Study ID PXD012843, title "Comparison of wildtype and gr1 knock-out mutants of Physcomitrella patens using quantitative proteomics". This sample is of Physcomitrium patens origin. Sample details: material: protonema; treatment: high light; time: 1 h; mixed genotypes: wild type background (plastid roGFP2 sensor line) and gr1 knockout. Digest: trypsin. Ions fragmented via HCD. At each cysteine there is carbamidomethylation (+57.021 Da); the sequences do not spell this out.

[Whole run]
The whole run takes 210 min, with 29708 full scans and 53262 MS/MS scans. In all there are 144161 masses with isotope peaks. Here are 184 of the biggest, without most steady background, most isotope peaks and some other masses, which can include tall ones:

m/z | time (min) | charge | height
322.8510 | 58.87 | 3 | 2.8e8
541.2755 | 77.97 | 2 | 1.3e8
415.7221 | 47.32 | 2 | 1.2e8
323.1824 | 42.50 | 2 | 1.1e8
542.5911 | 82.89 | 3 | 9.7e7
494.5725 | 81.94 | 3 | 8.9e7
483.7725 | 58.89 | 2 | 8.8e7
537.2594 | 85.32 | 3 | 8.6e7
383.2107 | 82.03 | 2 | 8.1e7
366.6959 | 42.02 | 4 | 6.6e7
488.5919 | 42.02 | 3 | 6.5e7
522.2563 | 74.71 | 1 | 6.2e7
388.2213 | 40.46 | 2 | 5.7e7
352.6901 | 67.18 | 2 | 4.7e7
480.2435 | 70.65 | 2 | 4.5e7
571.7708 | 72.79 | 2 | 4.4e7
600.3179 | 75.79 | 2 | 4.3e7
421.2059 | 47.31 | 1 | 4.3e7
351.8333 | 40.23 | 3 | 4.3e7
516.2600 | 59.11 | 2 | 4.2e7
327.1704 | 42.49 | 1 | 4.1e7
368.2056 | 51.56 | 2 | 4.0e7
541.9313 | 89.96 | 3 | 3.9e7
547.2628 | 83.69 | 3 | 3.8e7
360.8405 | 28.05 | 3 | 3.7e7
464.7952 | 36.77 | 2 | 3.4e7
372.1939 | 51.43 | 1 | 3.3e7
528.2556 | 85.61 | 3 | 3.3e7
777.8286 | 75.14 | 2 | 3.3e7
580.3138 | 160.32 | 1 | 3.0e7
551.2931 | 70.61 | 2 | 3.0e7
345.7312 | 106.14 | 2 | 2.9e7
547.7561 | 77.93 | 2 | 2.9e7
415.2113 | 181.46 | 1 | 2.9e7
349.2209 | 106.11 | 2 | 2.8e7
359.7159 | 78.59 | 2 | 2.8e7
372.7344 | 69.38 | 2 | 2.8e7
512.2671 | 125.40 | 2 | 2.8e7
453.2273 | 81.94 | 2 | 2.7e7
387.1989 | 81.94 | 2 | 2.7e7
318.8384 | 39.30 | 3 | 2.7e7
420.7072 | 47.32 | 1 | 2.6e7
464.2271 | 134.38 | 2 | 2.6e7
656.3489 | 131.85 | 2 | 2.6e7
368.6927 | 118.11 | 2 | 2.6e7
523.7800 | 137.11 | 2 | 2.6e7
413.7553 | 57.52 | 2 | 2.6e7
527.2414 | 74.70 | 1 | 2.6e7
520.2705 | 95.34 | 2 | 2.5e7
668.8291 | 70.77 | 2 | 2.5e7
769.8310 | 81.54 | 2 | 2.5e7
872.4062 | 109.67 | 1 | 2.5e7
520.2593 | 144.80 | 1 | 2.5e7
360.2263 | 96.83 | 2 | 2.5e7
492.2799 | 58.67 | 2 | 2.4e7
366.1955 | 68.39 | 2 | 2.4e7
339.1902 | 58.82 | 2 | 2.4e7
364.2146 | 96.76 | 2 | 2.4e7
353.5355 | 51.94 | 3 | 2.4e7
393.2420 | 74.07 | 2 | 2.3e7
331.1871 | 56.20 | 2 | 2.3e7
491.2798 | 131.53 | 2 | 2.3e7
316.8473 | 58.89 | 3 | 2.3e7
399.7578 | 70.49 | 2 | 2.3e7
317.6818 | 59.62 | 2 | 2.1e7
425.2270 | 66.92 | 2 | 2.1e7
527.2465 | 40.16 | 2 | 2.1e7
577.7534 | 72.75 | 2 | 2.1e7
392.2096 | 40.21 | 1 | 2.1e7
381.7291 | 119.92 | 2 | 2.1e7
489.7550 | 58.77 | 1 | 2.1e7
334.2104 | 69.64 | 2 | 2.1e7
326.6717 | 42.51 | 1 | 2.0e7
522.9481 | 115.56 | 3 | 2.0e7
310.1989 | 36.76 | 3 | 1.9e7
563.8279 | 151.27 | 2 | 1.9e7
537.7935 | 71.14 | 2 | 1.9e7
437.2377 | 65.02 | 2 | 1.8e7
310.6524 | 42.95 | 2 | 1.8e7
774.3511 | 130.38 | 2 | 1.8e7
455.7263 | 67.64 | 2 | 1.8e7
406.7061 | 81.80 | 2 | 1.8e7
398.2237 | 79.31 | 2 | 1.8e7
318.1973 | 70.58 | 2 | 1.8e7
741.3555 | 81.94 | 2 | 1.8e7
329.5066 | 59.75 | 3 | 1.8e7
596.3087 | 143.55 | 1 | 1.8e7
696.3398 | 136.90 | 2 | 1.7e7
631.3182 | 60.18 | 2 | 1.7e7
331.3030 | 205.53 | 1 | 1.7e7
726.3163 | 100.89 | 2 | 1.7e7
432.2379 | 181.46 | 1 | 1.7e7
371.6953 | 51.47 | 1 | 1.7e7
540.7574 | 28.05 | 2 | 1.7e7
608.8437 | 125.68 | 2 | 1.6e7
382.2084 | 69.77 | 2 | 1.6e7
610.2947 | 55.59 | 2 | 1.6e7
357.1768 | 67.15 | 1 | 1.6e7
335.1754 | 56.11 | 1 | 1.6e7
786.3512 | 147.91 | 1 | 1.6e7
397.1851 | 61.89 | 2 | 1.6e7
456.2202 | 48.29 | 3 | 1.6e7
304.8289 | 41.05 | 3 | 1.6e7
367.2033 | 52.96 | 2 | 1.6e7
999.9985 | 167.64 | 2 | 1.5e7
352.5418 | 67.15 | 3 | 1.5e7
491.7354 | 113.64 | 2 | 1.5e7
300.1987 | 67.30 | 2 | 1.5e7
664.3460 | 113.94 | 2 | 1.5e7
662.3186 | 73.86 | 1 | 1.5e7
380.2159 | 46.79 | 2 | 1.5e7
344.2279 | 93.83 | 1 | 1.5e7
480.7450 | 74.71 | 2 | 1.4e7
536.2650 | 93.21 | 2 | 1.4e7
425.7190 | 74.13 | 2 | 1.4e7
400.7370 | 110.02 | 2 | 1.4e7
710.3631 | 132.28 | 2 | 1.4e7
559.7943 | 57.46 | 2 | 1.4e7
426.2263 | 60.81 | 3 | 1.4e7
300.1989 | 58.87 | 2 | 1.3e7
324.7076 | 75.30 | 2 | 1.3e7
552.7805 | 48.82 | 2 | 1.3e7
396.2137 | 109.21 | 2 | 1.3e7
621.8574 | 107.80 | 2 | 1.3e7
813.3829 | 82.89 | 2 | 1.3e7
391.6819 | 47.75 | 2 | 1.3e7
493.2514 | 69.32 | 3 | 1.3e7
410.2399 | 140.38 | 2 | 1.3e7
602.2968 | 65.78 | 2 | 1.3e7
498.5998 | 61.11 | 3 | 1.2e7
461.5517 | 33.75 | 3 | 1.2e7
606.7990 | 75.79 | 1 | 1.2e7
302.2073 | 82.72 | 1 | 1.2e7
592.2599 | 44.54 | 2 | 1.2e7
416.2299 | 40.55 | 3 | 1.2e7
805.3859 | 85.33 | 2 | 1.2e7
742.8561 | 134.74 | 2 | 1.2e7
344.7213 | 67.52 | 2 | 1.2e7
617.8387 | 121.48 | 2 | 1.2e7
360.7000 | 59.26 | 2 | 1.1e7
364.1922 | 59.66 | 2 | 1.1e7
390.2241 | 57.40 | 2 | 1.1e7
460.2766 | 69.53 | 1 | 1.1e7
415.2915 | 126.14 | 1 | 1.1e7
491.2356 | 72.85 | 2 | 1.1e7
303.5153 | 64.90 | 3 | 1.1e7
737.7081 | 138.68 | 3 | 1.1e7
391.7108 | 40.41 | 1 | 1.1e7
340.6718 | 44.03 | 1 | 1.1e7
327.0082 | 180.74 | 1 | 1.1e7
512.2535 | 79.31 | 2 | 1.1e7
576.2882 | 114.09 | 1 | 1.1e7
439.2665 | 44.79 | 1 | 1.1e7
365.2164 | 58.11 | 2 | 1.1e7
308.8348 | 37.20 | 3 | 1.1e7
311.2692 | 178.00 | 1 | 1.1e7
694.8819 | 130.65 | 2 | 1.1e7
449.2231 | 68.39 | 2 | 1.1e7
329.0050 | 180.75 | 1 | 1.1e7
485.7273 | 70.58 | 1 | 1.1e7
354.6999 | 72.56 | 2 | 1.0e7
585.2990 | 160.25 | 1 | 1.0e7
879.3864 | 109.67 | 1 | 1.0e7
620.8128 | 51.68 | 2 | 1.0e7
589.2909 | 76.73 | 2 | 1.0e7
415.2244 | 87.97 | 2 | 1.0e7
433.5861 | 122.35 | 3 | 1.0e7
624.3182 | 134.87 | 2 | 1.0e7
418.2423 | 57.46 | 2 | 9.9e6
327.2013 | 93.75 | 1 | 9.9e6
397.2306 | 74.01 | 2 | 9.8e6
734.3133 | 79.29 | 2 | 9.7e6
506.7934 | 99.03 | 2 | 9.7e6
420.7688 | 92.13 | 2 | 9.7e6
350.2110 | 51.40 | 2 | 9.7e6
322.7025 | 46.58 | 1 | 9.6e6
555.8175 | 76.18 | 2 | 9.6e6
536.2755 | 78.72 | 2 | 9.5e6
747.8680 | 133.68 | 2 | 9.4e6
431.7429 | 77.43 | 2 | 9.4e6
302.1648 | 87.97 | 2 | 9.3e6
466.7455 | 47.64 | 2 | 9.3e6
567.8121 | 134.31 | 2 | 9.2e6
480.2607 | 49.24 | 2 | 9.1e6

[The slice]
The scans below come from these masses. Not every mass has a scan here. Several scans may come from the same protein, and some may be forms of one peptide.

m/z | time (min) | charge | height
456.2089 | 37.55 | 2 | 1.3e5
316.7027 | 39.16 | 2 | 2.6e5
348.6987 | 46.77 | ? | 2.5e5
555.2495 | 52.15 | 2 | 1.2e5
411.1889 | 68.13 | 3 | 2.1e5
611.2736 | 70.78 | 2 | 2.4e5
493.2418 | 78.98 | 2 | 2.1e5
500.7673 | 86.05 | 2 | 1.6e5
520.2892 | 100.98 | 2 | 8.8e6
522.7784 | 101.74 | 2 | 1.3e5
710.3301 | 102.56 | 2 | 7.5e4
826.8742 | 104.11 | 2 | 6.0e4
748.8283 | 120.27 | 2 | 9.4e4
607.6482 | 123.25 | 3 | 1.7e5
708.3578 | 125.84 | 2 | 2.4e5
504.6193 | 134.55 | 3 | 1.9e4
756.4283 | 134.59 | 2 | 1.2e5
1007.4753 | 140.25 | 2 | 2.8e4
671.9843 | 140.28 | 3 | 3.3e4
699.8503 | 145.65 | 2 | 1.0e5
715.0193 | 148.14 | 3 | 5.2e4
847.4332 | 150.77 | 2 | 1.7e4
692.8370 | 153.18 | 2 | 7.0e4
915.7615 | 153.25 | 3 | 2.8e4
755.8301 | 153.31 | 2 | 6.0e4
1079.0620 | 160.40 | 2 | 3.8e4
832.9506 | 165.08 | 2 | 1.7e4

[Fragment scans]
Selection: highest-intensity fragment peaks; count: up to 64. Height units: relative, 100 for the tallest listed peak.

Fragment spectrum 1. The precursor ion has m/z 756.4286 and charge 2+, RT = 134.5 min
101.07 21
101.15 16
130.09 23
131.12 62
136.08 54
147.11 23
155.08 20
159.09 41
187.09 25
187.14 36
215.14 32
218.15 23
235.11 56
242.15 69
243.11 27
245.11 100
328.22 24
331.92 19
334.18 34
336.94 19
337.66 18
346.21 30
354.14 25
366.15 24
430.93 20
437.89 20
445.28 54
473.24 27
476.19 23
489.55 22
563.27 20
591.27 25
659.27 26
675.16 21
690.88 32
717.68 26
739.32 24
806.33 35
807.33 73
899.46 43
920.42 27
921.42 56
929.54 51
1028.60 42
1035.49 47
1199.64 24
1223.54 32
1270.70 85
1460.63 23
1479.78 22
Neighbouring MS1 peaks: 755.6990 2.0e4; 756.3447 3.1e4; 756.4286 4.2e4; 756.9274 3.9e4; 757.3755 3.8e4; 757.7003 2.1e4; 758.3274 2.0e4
Annotation:
  1270.70 y12
  242.15 b2
  445.28 y4
  929.54 y8
  1028.60 y9
  690.88 y13-H2O^2
  346.21 y3
  243.11 int(QGG)
  130.09 y1-NH3
  147.11 y1
  218.15 y2
  101.07 imm Q
Peptide: IQGGQVEELIVQAK (0.99)

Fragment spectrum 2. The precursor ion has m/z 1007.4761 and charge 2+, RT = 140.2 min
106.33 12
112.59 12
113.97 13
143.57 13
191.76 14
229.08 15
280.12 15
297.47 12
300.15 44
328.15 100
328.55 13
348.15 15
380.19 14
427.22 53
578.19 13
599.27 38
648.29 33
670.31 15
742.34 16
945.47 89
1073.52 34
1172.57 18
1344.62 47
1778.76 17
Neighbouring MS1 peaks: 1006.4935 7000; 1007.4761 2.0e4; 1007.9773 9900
Annotation:
  328.15 b3
  945.47 y8
  427.22 b4
  1344.62 y12
  300.15 a3
  599.27 b6
  1073.52 y9
  648.29 y5
  670.31 b7
  229.08 b2
Peptide: [Acetyl]-ADVVDGAGDVQPTVEQESR (0.99)

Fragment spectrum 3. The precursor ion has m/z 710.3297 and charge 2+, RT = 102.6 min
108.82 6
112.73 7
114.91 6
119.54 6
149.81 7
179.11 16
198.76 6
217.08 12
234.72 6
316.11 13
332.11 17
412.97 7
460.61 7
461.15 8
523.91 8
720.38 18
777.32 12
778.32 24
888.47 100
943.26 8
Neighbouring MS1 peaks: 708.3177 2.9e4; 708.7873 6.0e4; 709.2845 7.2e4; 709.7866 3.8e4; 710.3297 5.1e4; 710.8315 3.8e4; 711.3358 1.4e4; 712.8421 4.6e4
Annotation:
  888.47 y10
  720.38 y8
  332.11 b3
  316.11 int(DEA)
  217.08 b2
  461.15 b4
Peptide: TDDEAPAGGLGGGFR (0.90)

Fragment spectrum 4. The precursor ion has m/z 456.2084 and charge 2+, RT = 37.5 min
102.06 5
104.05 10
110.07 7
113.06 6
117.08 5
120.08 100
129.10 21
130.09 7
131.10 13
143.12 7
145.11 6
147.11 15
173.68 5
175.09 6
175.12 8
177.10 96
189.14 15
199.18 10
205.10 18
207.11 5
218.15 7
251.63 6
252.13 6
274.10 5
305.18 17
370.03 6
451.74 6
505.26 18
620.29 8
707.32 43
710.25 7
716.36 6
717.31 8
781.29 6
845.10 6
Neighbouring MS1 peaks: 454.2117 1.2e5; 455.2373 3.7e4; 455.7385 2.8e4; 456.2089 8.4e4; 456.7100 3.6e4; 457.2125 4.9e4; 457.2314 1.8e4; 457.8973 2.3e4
Annotation:
  120.08 imm F
  177.10 a2
  707.32 y7
  129.10 y1-H2O
  205.10 b2
  505.26 y5
  305.18 y3
  147.11 y1
  620.29 y6
  218.15 y2
  130.09 y1-NH3
  274.10 int(SDA)
  102.06 imm E
Peptide: GFSDAESAK (0.99)

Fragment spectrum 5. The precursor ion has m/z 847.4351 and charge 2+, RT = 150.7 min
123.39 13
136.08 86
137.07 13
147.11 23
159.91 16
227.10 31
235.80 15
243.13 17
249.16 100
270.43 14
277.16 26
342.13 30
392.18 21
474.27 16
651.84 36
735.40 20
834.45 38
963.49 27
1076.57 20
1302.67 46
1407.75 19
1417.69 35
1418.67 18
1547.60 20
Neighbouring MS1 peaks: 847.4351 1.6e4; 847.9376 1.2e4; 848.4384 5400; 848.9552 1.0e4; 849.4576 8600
Annotation:
  249.16 a2
  136.08 imm Y
  1302.67 y12
  834.45 y8
  651.84 y12^2
  1417.69 y13
  227.10 int(PE)
  342.13 int(DPE)
  963.49 y9
  277.16 b2
  147.11 y1
  392.18 b3
  1076.57 y10
  243.13 int(EL)
Peptide: YIDPELEVDSLSSVK (0.99)

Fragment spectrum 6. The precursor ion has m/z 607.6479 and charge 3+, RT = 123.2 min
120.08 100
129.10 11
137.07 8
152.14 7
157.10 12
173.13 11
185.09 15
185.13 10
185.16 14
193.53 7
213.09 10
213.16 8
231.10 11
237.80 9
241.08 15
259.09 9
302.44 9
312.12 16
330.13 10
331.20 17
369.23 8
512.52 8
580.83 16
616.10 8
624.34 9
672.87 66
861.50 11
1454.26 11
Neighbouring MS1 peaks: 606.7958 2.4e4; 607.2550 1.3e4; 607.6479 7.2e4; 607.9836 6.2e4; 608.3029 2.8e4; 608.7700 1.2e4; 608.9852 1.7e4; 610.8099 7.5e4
Annotation:
  120.08 imm F
  672.87 y13^2
  331.20 y3
  312.12 b3-H2O
  580.83 y11^2
  241.08 b2-H2O
  185.09 int(PS)
  157.10 y3-H2O^2
  231.10 a2
  861.50 y8
  129.10 y1-H2O
  330.13 b3
  624.34 y12^2
  259.09 b2
Peptide: EEAFPSLGESLTTKPSK (0.90)

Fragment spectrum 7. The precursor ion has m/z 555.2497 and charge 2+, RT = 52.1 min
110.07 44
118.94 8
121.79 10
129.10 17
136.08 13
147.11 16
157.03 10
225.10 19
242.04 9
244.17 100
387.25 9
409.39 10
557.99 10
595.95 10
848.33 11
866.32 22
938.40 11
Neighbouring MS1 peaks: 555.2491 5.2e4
Annotation:
  244.17 y2
  110.07 imm H
  866.32 b7
  225.10 b2
  129.10 y1-H2O
  147.11 y1
  136.08 imm Y
  848.33 b7-H2O
Peptide: HSDYFTDPK (0.90)

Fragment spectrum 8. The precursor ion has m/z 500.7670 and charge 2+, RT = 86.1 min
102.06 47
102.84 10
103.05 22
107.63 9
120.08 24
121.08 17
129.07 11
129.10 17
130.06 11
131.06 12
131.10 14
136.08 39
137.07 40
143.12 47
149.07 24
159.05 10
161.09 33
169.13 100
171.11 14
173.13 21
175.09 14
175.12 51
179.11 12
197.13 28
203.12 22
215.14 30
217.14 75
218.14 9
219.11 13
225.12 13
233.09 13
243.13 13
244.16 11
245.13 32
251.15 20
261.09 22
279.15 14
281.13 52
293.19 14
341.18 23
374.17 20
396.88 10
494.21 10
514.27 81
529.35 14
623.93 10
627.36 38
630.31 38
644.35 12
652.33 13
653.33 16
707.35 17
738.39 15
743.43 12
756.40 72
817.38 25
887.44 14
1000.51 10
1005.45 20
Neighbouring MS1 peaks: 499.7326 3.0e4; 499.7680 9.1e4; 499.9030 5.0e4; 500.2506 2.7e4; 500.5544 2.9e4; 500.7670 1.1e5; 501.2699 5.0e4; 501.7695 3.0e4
Annotation:
  514.27 y4
  217.14 a2
  756.40 y6
  175.12 y1
  102.06 imm E
  627.36 y5
  245.13 b2
  374.17 b3
  738.39 y6-H2O
  887.44 y7
Peptide: LMELPNQR (0.99)

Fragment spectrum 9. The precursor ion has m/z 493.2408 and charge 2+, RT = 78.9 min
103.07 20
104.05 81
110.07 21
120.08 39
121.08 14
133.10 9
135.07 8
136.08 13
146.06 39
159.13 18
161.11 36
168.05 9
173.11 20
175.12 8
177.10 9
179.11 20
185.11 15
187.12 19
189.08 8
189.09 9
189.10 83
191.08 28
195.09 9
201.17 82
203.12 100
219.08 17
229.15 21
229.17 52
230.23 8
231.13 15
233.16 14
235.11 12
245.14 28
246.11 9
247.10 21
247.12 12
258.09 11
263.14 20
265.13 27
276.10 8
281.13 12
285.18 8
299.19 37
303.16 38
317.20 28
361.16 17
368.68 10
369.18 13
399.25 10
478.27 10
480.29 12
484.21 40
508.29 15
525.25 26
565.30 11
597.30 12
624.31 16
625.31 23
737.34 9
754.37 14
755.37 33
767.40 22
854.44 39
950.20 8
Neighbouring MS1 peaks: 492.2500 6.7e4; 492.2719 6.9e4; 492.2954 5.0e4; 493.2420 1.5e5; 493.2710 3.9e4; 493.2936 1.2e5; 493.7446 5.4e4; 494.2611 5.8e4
Annotation:
  104.05 imm M
  484.21 y5
  854.44 y9
  191.08 a2
  767.40 y8
  110.07 imm H
  219.08 b2
  597.30 y6
  258.09 b3-H2O
  276.10 b3
Peptide: MSGLIHGPSS (0.70); alternatively another sequence or form (0.30)

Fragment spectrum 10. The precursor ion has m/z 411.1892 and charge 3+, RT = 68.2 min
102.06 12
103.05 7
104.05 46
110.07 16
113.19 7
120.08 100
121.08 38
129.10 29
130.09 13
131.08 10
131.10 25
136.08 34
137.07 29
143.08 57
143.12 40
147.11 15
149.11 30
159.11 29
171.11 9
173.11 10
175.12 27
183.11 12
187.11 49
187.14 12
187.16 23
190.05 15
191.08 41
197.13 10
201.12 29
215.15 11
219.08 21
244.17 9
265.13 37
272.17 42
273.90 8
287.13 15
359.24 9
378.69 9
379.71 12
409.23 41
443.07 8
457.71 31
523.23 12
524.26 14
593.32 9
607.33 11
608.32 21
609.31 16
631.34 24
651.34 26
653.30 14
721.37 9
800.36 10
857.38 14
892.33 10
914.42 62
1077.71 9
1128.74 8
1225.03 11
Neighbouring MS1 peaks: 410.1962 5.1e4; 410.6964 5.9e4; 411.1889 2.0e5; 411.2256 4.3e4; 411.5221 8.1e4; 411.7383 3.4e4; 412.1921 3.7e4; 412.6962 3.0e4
Annotation:
  120.08 imm F
  914.42 y8
  187.11 b2
  104.05 imm M
  272.17 y2
  409.23 y3
  457.71 y8^2
  159.11 a2
  175.12 y1
  110.07 imm H
  857.38 y7
  524.26 y4
  653.30 y5
  523.23 y9^2
  102.06 imm E
  800.36 y6
Peptide: VSMGGFEDHPR (0.99)

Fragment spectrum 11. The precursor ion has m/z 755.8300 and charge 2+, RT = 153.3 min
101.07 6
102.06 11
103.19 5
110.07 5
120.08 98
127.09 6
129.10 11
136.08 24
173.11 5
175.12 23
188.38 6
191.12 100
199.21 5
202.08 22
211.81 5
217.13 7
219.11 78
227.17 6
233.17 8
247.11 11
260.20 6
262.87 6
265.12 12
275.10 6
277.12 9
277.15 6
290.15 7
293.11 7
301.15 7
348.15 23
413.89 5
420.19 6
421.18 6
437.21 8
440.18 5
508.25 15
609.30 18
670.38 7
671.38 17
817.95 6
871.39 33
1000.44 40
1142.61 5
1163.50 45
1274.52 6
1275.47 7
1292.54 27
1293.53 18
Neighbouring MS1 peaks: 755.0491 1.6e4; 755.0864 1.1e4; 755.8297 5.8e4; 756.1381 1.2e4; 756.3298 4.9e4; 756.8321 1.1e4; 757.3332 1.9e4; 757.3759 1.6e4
Annotation:
  191.12 a2
  120.08 imm F
  219.11 b2
  1163.50 y9
  1000.44 y8
  871.39 y7
  1292.54 y10
  136.08 imm Y
  348.15 b3
  175.12 y1
  609.30 y5
  508.25 y4
  265.12 int(EY-CO)
  102.06 imm E
  277.12 int(FE)
  437.21 y3
  290.15 y2
  293.11 int(EY)
  1274.52 y10-H2O
  275.10 int(EY-H2O)
  420.19 y3-NH3
Peptide: AFEYEDFTAFDR (0.99)

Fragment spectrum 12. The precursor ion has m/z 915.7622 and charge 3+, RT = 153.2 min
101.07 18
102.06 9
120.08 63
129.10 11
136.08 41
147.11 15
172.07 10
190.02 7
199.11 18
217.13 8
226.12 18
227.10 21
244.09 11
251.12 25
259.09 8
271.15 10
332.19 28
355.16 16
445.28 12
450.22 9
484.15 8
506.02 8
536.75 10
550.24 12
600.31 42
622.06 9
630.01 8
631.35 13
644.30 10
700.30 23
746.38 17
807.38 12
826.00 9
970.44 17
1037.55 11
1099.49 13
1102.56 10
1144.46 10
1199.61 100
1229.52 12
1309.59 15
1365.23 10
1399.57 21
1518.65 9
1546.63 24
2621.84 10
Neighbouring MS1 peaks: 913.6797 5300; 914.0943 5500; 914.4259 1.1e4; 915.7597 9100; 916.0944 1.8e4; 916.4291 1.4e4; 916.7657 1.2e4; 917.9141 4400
Annotation:
  1199.61 y10
  120.08 imm F
  600.31 y10^2
  136.08 imm Y
  332.19 y3
  700.30 b12^2
  227.10 int(PE)
  101.07 imm Q
  199.11 int(PE-CO)
  746.38 y6
  970.44 b8
  355.16 int(PEQ)
  147.11 y1
  1099.49 b9
  631.35 y5
  550.24 b9^2
  807.38 b7
  445.28 y4
  244.09 int(EN)
  129.10 y1-H2O
  271.15 b3
  1102.56 y9
  172.07 int(NG)
  102.06 imm E
  259.09 int(EE)
Peptide: GGRPEFYYEENGFPEQVDWIGQK (0.99)

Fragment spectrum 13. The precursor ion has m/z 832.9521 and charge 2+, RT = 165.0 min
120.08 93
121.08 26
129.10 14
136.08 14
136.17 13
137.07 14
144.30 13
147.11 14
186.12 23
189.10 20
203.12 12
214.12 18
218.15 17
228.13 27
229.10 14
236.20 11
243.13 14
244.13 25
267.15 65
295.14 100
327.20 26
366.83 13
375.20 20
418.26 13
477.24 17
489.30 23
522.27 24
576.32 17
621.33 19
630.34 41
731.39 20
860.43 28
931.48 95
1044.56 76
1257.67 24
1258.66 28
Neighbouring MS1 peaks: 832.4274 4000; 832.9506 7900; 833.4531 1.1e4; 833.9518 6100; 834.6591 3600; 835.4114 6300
Annotation:
  295.14 b2
  931.48 y9
  120.08 imm F
  1044.56 y10
  267.15 a2
  630.34 y6
  860.43 y8
  228.13 int(IN)
  327.20 int(INV)
  522.27 b4
  1257.67 y12
  186.12 int(NV-CO)
  375.20 int(FIN)
  731.39 y7
  621.33 b5
  214.12 int(NV)
  218.15 y2
  129.10 y1-H2O
  147.11 y1
Peptide: FFINVLAETPDTVAK (0.99)

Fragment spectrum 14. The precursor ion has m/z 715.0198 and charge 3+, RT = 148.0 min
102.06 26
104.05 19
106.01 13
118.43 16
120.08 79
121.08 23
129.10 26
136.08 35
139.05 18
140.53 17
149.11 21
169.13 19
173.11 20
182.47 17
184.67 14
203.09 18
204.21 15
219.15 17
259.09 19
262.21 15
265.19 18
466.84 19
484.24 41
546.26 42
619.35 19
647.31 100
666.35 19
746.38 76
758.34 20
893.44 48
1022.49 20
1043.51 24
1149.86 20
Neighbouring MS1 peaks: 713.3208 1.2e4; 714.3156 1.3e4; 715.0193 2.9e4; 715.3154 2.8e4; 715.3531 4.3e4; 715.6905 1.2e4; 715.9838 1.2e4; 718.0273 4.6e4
Annotation:
  647.31 y5
  120.08 imm F
  746.38 y6
  893.44 y7
  546.26 y4
  136.08 imm Y
  102.06 imm E
  1022.49 y8
  259.09 int(EE)
  619.35 b5
  104.05 imm M
Peptide: VKDYLLMEEEFVTNQER (0.90)

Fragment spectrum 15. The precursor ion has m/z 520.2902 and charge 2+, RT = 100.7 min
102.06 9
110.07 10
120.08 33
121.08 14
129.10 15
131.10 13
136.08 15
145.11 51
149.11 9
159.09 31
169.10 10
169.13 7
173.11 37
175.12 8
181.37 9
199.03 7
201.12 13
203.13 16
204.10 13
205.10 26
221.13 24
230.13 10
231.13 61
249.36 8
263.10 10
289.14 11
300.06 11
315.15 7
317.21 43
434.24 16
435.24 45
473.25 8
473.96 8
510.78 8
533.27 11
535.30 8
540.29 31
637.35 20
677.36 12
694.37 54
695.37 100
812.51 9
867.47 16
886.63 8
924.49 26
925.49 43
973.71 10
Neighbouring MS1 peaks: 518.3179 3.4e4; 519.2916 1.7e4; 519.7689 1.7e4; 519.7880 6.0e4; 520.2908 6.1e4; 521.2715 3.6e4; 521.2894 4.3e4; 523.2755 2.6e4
Annotation: nothing assigned
Peptide: no confident match

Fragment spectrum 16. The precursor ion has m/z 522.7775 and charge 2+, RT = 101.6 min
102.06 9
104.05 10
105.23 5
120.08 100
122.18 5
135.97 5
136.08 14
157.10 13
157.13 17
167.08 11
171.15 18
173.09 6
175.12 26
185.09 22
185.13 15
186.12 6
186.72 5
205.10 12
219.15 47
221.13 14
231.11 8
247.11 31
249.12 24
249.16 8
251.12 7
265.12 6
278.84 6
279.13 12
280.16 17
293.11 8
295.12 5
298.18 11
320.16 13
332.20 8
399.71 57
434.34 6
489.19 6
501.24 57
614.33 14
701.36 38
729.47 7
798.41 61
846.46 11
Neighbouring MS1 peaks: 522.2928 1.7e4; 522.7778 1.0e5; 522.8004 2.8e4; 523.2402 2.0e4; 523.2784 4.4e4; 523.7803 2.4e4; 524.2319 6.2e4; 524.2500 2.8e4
Annotation:
  120.08 imm F
  798.41 y7
  399.71 y7^2
  501.24 y4
  219.15 a2
  701.36 y6
  175.12 y1
  185.09 int(PS)
  280.16 int(PSL-H2O)
  614.33 y5
  157.10 int(PS-CO)
  167.08 int(PS-H2O)
  298.18 int(PSL)
  251.12 y4^2
Peptide: FVPSLPNDR (0.90)

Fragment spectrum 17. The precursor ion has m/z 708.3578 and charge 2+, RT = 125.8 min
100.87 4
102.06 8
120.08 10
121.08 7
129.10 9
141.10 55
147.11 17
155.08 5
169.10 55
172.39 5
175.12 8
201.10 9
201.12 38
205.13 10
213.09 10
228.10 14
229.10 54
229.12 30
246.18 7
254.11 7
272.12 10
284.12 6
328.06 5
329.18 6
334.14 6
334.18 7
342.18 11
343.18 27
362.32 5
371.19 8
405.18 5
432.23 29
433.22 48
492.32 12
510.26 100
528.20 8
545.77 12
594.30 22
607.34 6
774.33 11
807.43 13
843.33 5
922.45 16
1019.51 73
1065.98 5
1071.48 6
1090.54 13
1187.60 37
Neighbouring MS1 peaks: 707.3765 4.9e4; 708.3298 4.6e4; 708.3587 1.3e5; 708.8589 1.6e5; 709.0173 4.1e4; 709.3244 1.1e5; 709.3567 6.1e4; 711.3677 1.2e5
Annotation:
  510.26 y9^2
  1019.51 y9
  169.10 int(PA)
  141.10 int(PA-CO)
  201.12 a2
  1187.60 y11
  229.12 b2
  594.30 y11^2
  147.11 y1
  922.45 y8
  1090.54 y10
  807.43 y7
  545.77 y10^2
  492.32 y4
  213.09 int(PD)
  120.08 imm F
  129.10 y1-H2O
  528.20 int(PDAED)
  102.06 imm E
  246.18 y2
  607.34 y5
  1071.48 b10
  284.12 int(APD)
Peptide: VEPAPDAEDFVVK (0.99)

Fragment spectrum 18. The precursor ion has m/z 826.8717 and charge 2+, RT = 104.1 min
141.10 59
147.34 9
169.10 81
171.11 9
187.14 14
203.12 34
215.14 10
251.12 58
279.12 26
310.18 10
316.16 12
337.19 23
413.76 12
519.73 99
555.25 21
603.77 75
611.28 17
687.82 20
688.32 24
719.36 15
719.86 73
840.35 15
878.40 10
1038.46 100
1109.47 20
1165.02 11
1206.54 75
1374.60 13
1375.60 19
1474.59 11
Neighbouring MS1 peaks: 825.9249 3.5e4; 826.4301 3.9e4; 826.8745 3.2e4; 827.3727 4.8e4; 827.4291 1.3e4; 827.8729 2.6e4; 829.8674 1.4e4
Annotation:
  1038.46 y10
  519.73 y10^2
  169.10 int(PA)
  1206.54 y12
  603.77 y12^2
  141.10 int(PA-CO)
  251.12 a2
  279.12 b2
  688.32 y14^2 iso1
  337.19 int(PAPA)
  555.25 y11^2
  687.82 y14^2
  1109.47 y11
  1375.60 y14 iso1
  611.28 y5
  840.35 y8
  1374.60 y14
Peptide: FMPAPAPTGGDGYSER (0.90)

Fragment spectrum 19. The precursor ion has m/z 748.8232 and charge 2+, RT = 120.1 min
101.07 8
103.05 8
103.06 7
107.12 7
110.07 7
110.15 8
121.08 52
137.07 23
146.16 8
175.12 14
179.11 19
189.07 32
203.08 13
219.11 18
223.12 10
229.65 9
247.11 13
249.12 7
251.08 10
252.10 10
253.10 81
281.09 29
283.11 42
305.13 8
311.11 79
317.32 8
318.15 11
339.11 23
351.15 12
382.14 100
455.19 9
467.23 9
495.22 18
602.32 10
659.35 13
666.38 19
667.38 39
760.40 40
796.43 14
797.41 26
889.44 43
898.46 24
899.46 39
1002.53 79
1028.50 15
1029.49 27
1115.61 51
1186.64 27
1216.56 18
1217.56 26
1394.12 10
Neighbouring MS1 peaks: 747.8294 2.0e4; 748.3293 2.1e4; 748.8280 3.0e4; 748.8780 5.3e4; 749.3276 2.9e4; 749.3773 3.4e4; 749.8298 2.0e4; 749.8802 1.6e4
Annotation: nothing assigned
Peptide: no reliable match
Some peaks fit a peptide that may have been co-isolated: M[Oxidation]YAIIETGGEQLR [z=2] - y1 175.12, b2 311.11, b3 382.14, y5 602.32, y6 659.35, y8 889.44, y9 1002.53, y10 1115.61, y11 1186.64

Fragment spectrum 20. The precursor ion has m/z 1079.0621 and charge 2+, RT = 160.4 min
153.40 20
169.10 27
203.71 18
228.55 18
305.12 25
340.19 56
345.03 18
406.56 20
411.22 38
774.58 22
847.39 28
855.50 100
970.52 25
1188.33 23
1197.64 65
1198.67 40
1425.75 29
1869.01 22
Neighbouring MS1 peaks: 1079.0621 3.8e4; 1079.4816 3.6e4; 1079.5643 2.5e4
Annotation:
  855.50 y7
  1197.64 y11
  340.19 int(PLE)
  411.22 b4
  1425.75 y13
  847.39 b8
  169.10 b2
  970.52 y8
Peptide: APLESYADIGGLDPQIQEIK (0.90)

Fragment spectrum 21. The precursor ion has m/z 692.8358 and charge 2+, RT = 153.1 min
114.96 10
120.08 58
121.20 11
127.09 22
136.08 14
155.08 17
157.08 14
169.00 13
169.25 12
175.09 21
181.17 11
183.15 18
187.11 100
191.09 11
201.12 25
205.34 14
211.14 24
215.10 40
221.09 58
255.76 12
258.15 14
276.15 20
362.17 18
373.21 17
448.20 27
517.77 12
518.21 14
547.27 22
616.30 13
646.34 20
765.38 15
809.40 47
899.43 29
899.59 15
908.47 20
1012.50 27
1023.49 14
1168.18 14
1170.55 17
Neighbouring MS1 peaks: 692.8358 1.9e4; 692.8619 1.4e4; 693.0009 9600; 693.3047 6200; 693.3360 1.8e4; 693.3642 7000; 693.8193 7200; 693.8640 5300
Annotation:
  187.11 a2
  120.08 imm F
  809.40 y7
  215.10 b2
  448.20 y4
  547.27 y5
  908.47 y8
  276.15 y2
  646.34 y6
  362.17 b3
  1170.55 y10
  258.15 y2-H2O
  136.08 imm Y
  1023.49 y9
Peptide: DVFDVYVVGDEK (0.99)

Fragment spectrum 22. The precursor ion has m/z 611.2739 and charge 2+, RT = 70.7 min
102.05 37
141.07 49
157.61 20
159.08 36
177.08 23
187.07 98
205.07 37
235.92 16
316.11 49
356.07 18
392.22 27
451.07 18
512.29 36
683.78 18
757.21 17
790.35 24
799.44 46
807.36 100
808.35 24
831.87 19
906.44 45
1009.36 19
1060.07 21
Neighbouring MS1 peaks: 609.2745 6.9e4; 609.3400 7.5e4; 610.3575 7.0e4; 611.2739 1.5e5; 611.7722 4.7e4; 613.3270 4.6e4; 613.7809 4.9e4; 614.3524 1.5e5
Annotation:
  807.36 y7
  187.07 b2
  316.11 b3
  906.44 y8
  102.05 imm E
  159.08 a2
  392.22 y4
Peptide: ADEVDNWGSTK (0.90)

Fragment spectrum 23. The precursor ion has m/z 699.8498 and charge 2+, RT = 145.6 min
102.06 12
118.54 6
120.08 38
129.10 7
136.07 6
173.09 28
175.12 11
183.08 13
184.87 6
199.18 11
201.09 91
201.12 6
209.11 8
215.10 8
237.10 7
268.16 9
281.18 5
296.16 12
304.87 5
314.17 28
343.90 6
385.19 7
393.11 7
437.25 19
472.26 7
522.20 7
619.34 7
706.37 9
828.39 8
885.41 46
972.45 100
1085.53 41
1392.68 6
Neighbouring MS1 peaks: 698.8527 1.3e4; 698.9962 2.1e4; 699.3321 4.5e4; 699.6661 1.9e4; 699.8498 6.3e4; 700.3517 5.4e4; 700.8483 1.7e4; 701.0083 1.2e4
Annotation:
  972.45 y8
  201.09 b2
  885.41 y7
  1085.53 y9
  120.08 imm F
  314.17 b3
  173.09 a2
  437.25 y3
  183.08 b2-H2O
  102.06 a1
  296.16 b3-H2O
  175.12 y1
  828.39 y6
  201.12 int(LS)
  136.07 imm Y
Peptide: EALLSGEFDYVR (0.99)

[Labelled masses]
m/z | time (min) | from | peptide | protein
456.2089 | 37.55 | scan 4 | GFSDAESAK | Dienelactone hydrolase domain-containing protein (A0A2K1J7B0)
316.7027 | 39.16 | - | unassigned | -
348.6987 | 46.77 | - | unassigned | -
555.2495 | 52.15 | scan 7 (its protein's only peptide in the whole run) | HSDYFTDPK | Nucleoporin autopeptidase (A0A2K1IC71) (rests on one peptide)
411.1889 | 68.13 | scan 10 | VSMGGFEDHPR | Uncharacterized protein (A0A7I4DEK9)
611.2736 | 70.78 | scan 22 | ADEVDNWGSTK | Uncharacterized protein (A0A7I4DEK9)
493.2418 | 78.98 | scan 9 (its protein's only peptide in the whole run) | MSGLIHGPSS (uncertain) | Lactoylglutathione lyase (A0A7I3ZXM8), if the peptide is right (rests on one peptide)
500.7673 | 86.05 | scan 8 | LMELPNQR | Importin N-terminal domain-containing protein (A9S636)
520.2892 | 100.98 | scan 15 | unassigned | -
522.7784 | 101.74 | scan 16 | FVPSLPNDR | Uncharacterized protein (A0A7I4DEK9)
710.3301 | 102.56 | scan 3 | TDDEAPAGGLGGGFR | Uncharacterized protein (A0A7I4DEK9)
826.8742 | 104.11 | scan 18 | FMPAPAPTGGDGYSER | Uncharacterized protein (A0A7I4DEK9)
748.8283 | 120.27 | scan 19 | unassigned | -
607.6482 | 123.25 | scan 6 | EEAFPSLGESLTTKPSK | Uncharacterized protein (A0A7I4DEK9)
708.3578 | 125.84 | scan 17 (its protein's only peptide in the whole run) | VEPAPDAEDFVVK | Single-stranded DNA binding protein Ssb-like OB fold domain-containing protein (A9T5G0) (rests on one peptide)
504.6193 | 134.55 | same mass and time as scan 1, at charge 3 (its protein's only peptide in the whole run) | IQGGQVEELIVQAK | NADH dehydrogenase [ubiquinone] 1 alpha subcomplex subunit 5 (A0A2K1KJE1) (rests on one peptide)
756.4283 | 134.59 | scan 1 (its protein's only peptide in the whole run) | IQGGQVEELIVQAK | NADH dehydrogenase [ubiquinone] 1 alpha subcomplex subunit 5 (A0A2K1KJE1) (rests on one peptide)
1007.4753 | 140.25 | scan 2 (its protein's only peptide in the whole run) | [Acetyl]-ADVVDGAGDVQPTVEQESR | Uncharacterized protein (A0A2K1KEL5) (rests on one peptide)
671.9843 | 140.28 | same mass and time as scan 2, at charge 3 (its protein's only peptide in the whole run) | [Acetyl]-ADVVDGAGDVQPTVEQESR | Uncharacterized protein (A0A2K1KEL5) (rests on one peptide)
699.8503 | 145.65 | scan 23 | EALLSGEFDYVR | phosphoglycerate mutase (2,3-diphosphoglycerate-independent) (A9TEP2)
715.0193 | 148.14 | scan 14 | VKDYLLMEEEFVTNQER | AAA+ ATPase domain-containing protein (A9REE1)
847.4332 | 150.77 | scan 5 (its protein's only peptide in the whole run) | YIDPELEVDSLSSVK | Transmembrane protein 33 homolog (A0A2K1KB27) (rests on one peptide)
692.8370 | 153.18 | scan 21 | DVFDVYVVGDEK | Dienelactone hydrolase domain-containing protein (A0A2K1J7B0)
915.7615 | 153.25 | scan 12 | GGRPEFYYEENGFPEQVDWIGQK | NAD(P)-binding domain-containing protein (A9TK47)
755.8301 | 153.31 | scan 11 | AFEYEDFTAFDR | phosphoglycerate mutase (2,3-diphosphoglycerate-independent) (A9TEP2)
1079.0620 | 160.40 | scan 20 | APLESYADIGGLDPQIQEIK | AAA+ ATPase domain-containing protein (A9REE1)
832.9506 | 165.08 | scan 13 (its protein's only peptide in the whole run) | FFINVLAETPDTVAK | chlorophyll(ide) b reductase (A0A2K1ISA5) (rests on one peptide)

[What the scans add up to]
- Scans 3, 6, 10, 16, 18 and 22: 6 peptides of Uncharacterized protein (LOC112279795, A0A7I4DEK9). These scans cover residues 37-53, 104-118, 186-194, 224-234, 236-251 and 262-272 of its 514 residues.
- Scans 4 and 21: 2 peptides of Dienelactone hydrolase domain-containing protein (LOC112292979, A0A2K1J7B0). These scans cover residues 102-113 and 250-258 of its 324 residues.
- Scans 11 and 23: 2 peptides of phosphoglycerate mutase (2,3-diphosphoglycerate-independent) (LOC112277448, A9TEP2). These scans cover residues 300-311 and 415-426 of its 560 residues.
- Scans 14 and 20: 2 peptides of AAA+ ATPase domain-containing protein (LOC112293879, A9REE1). These scans cover residues 74-90 and 185-204 of its 446 residues.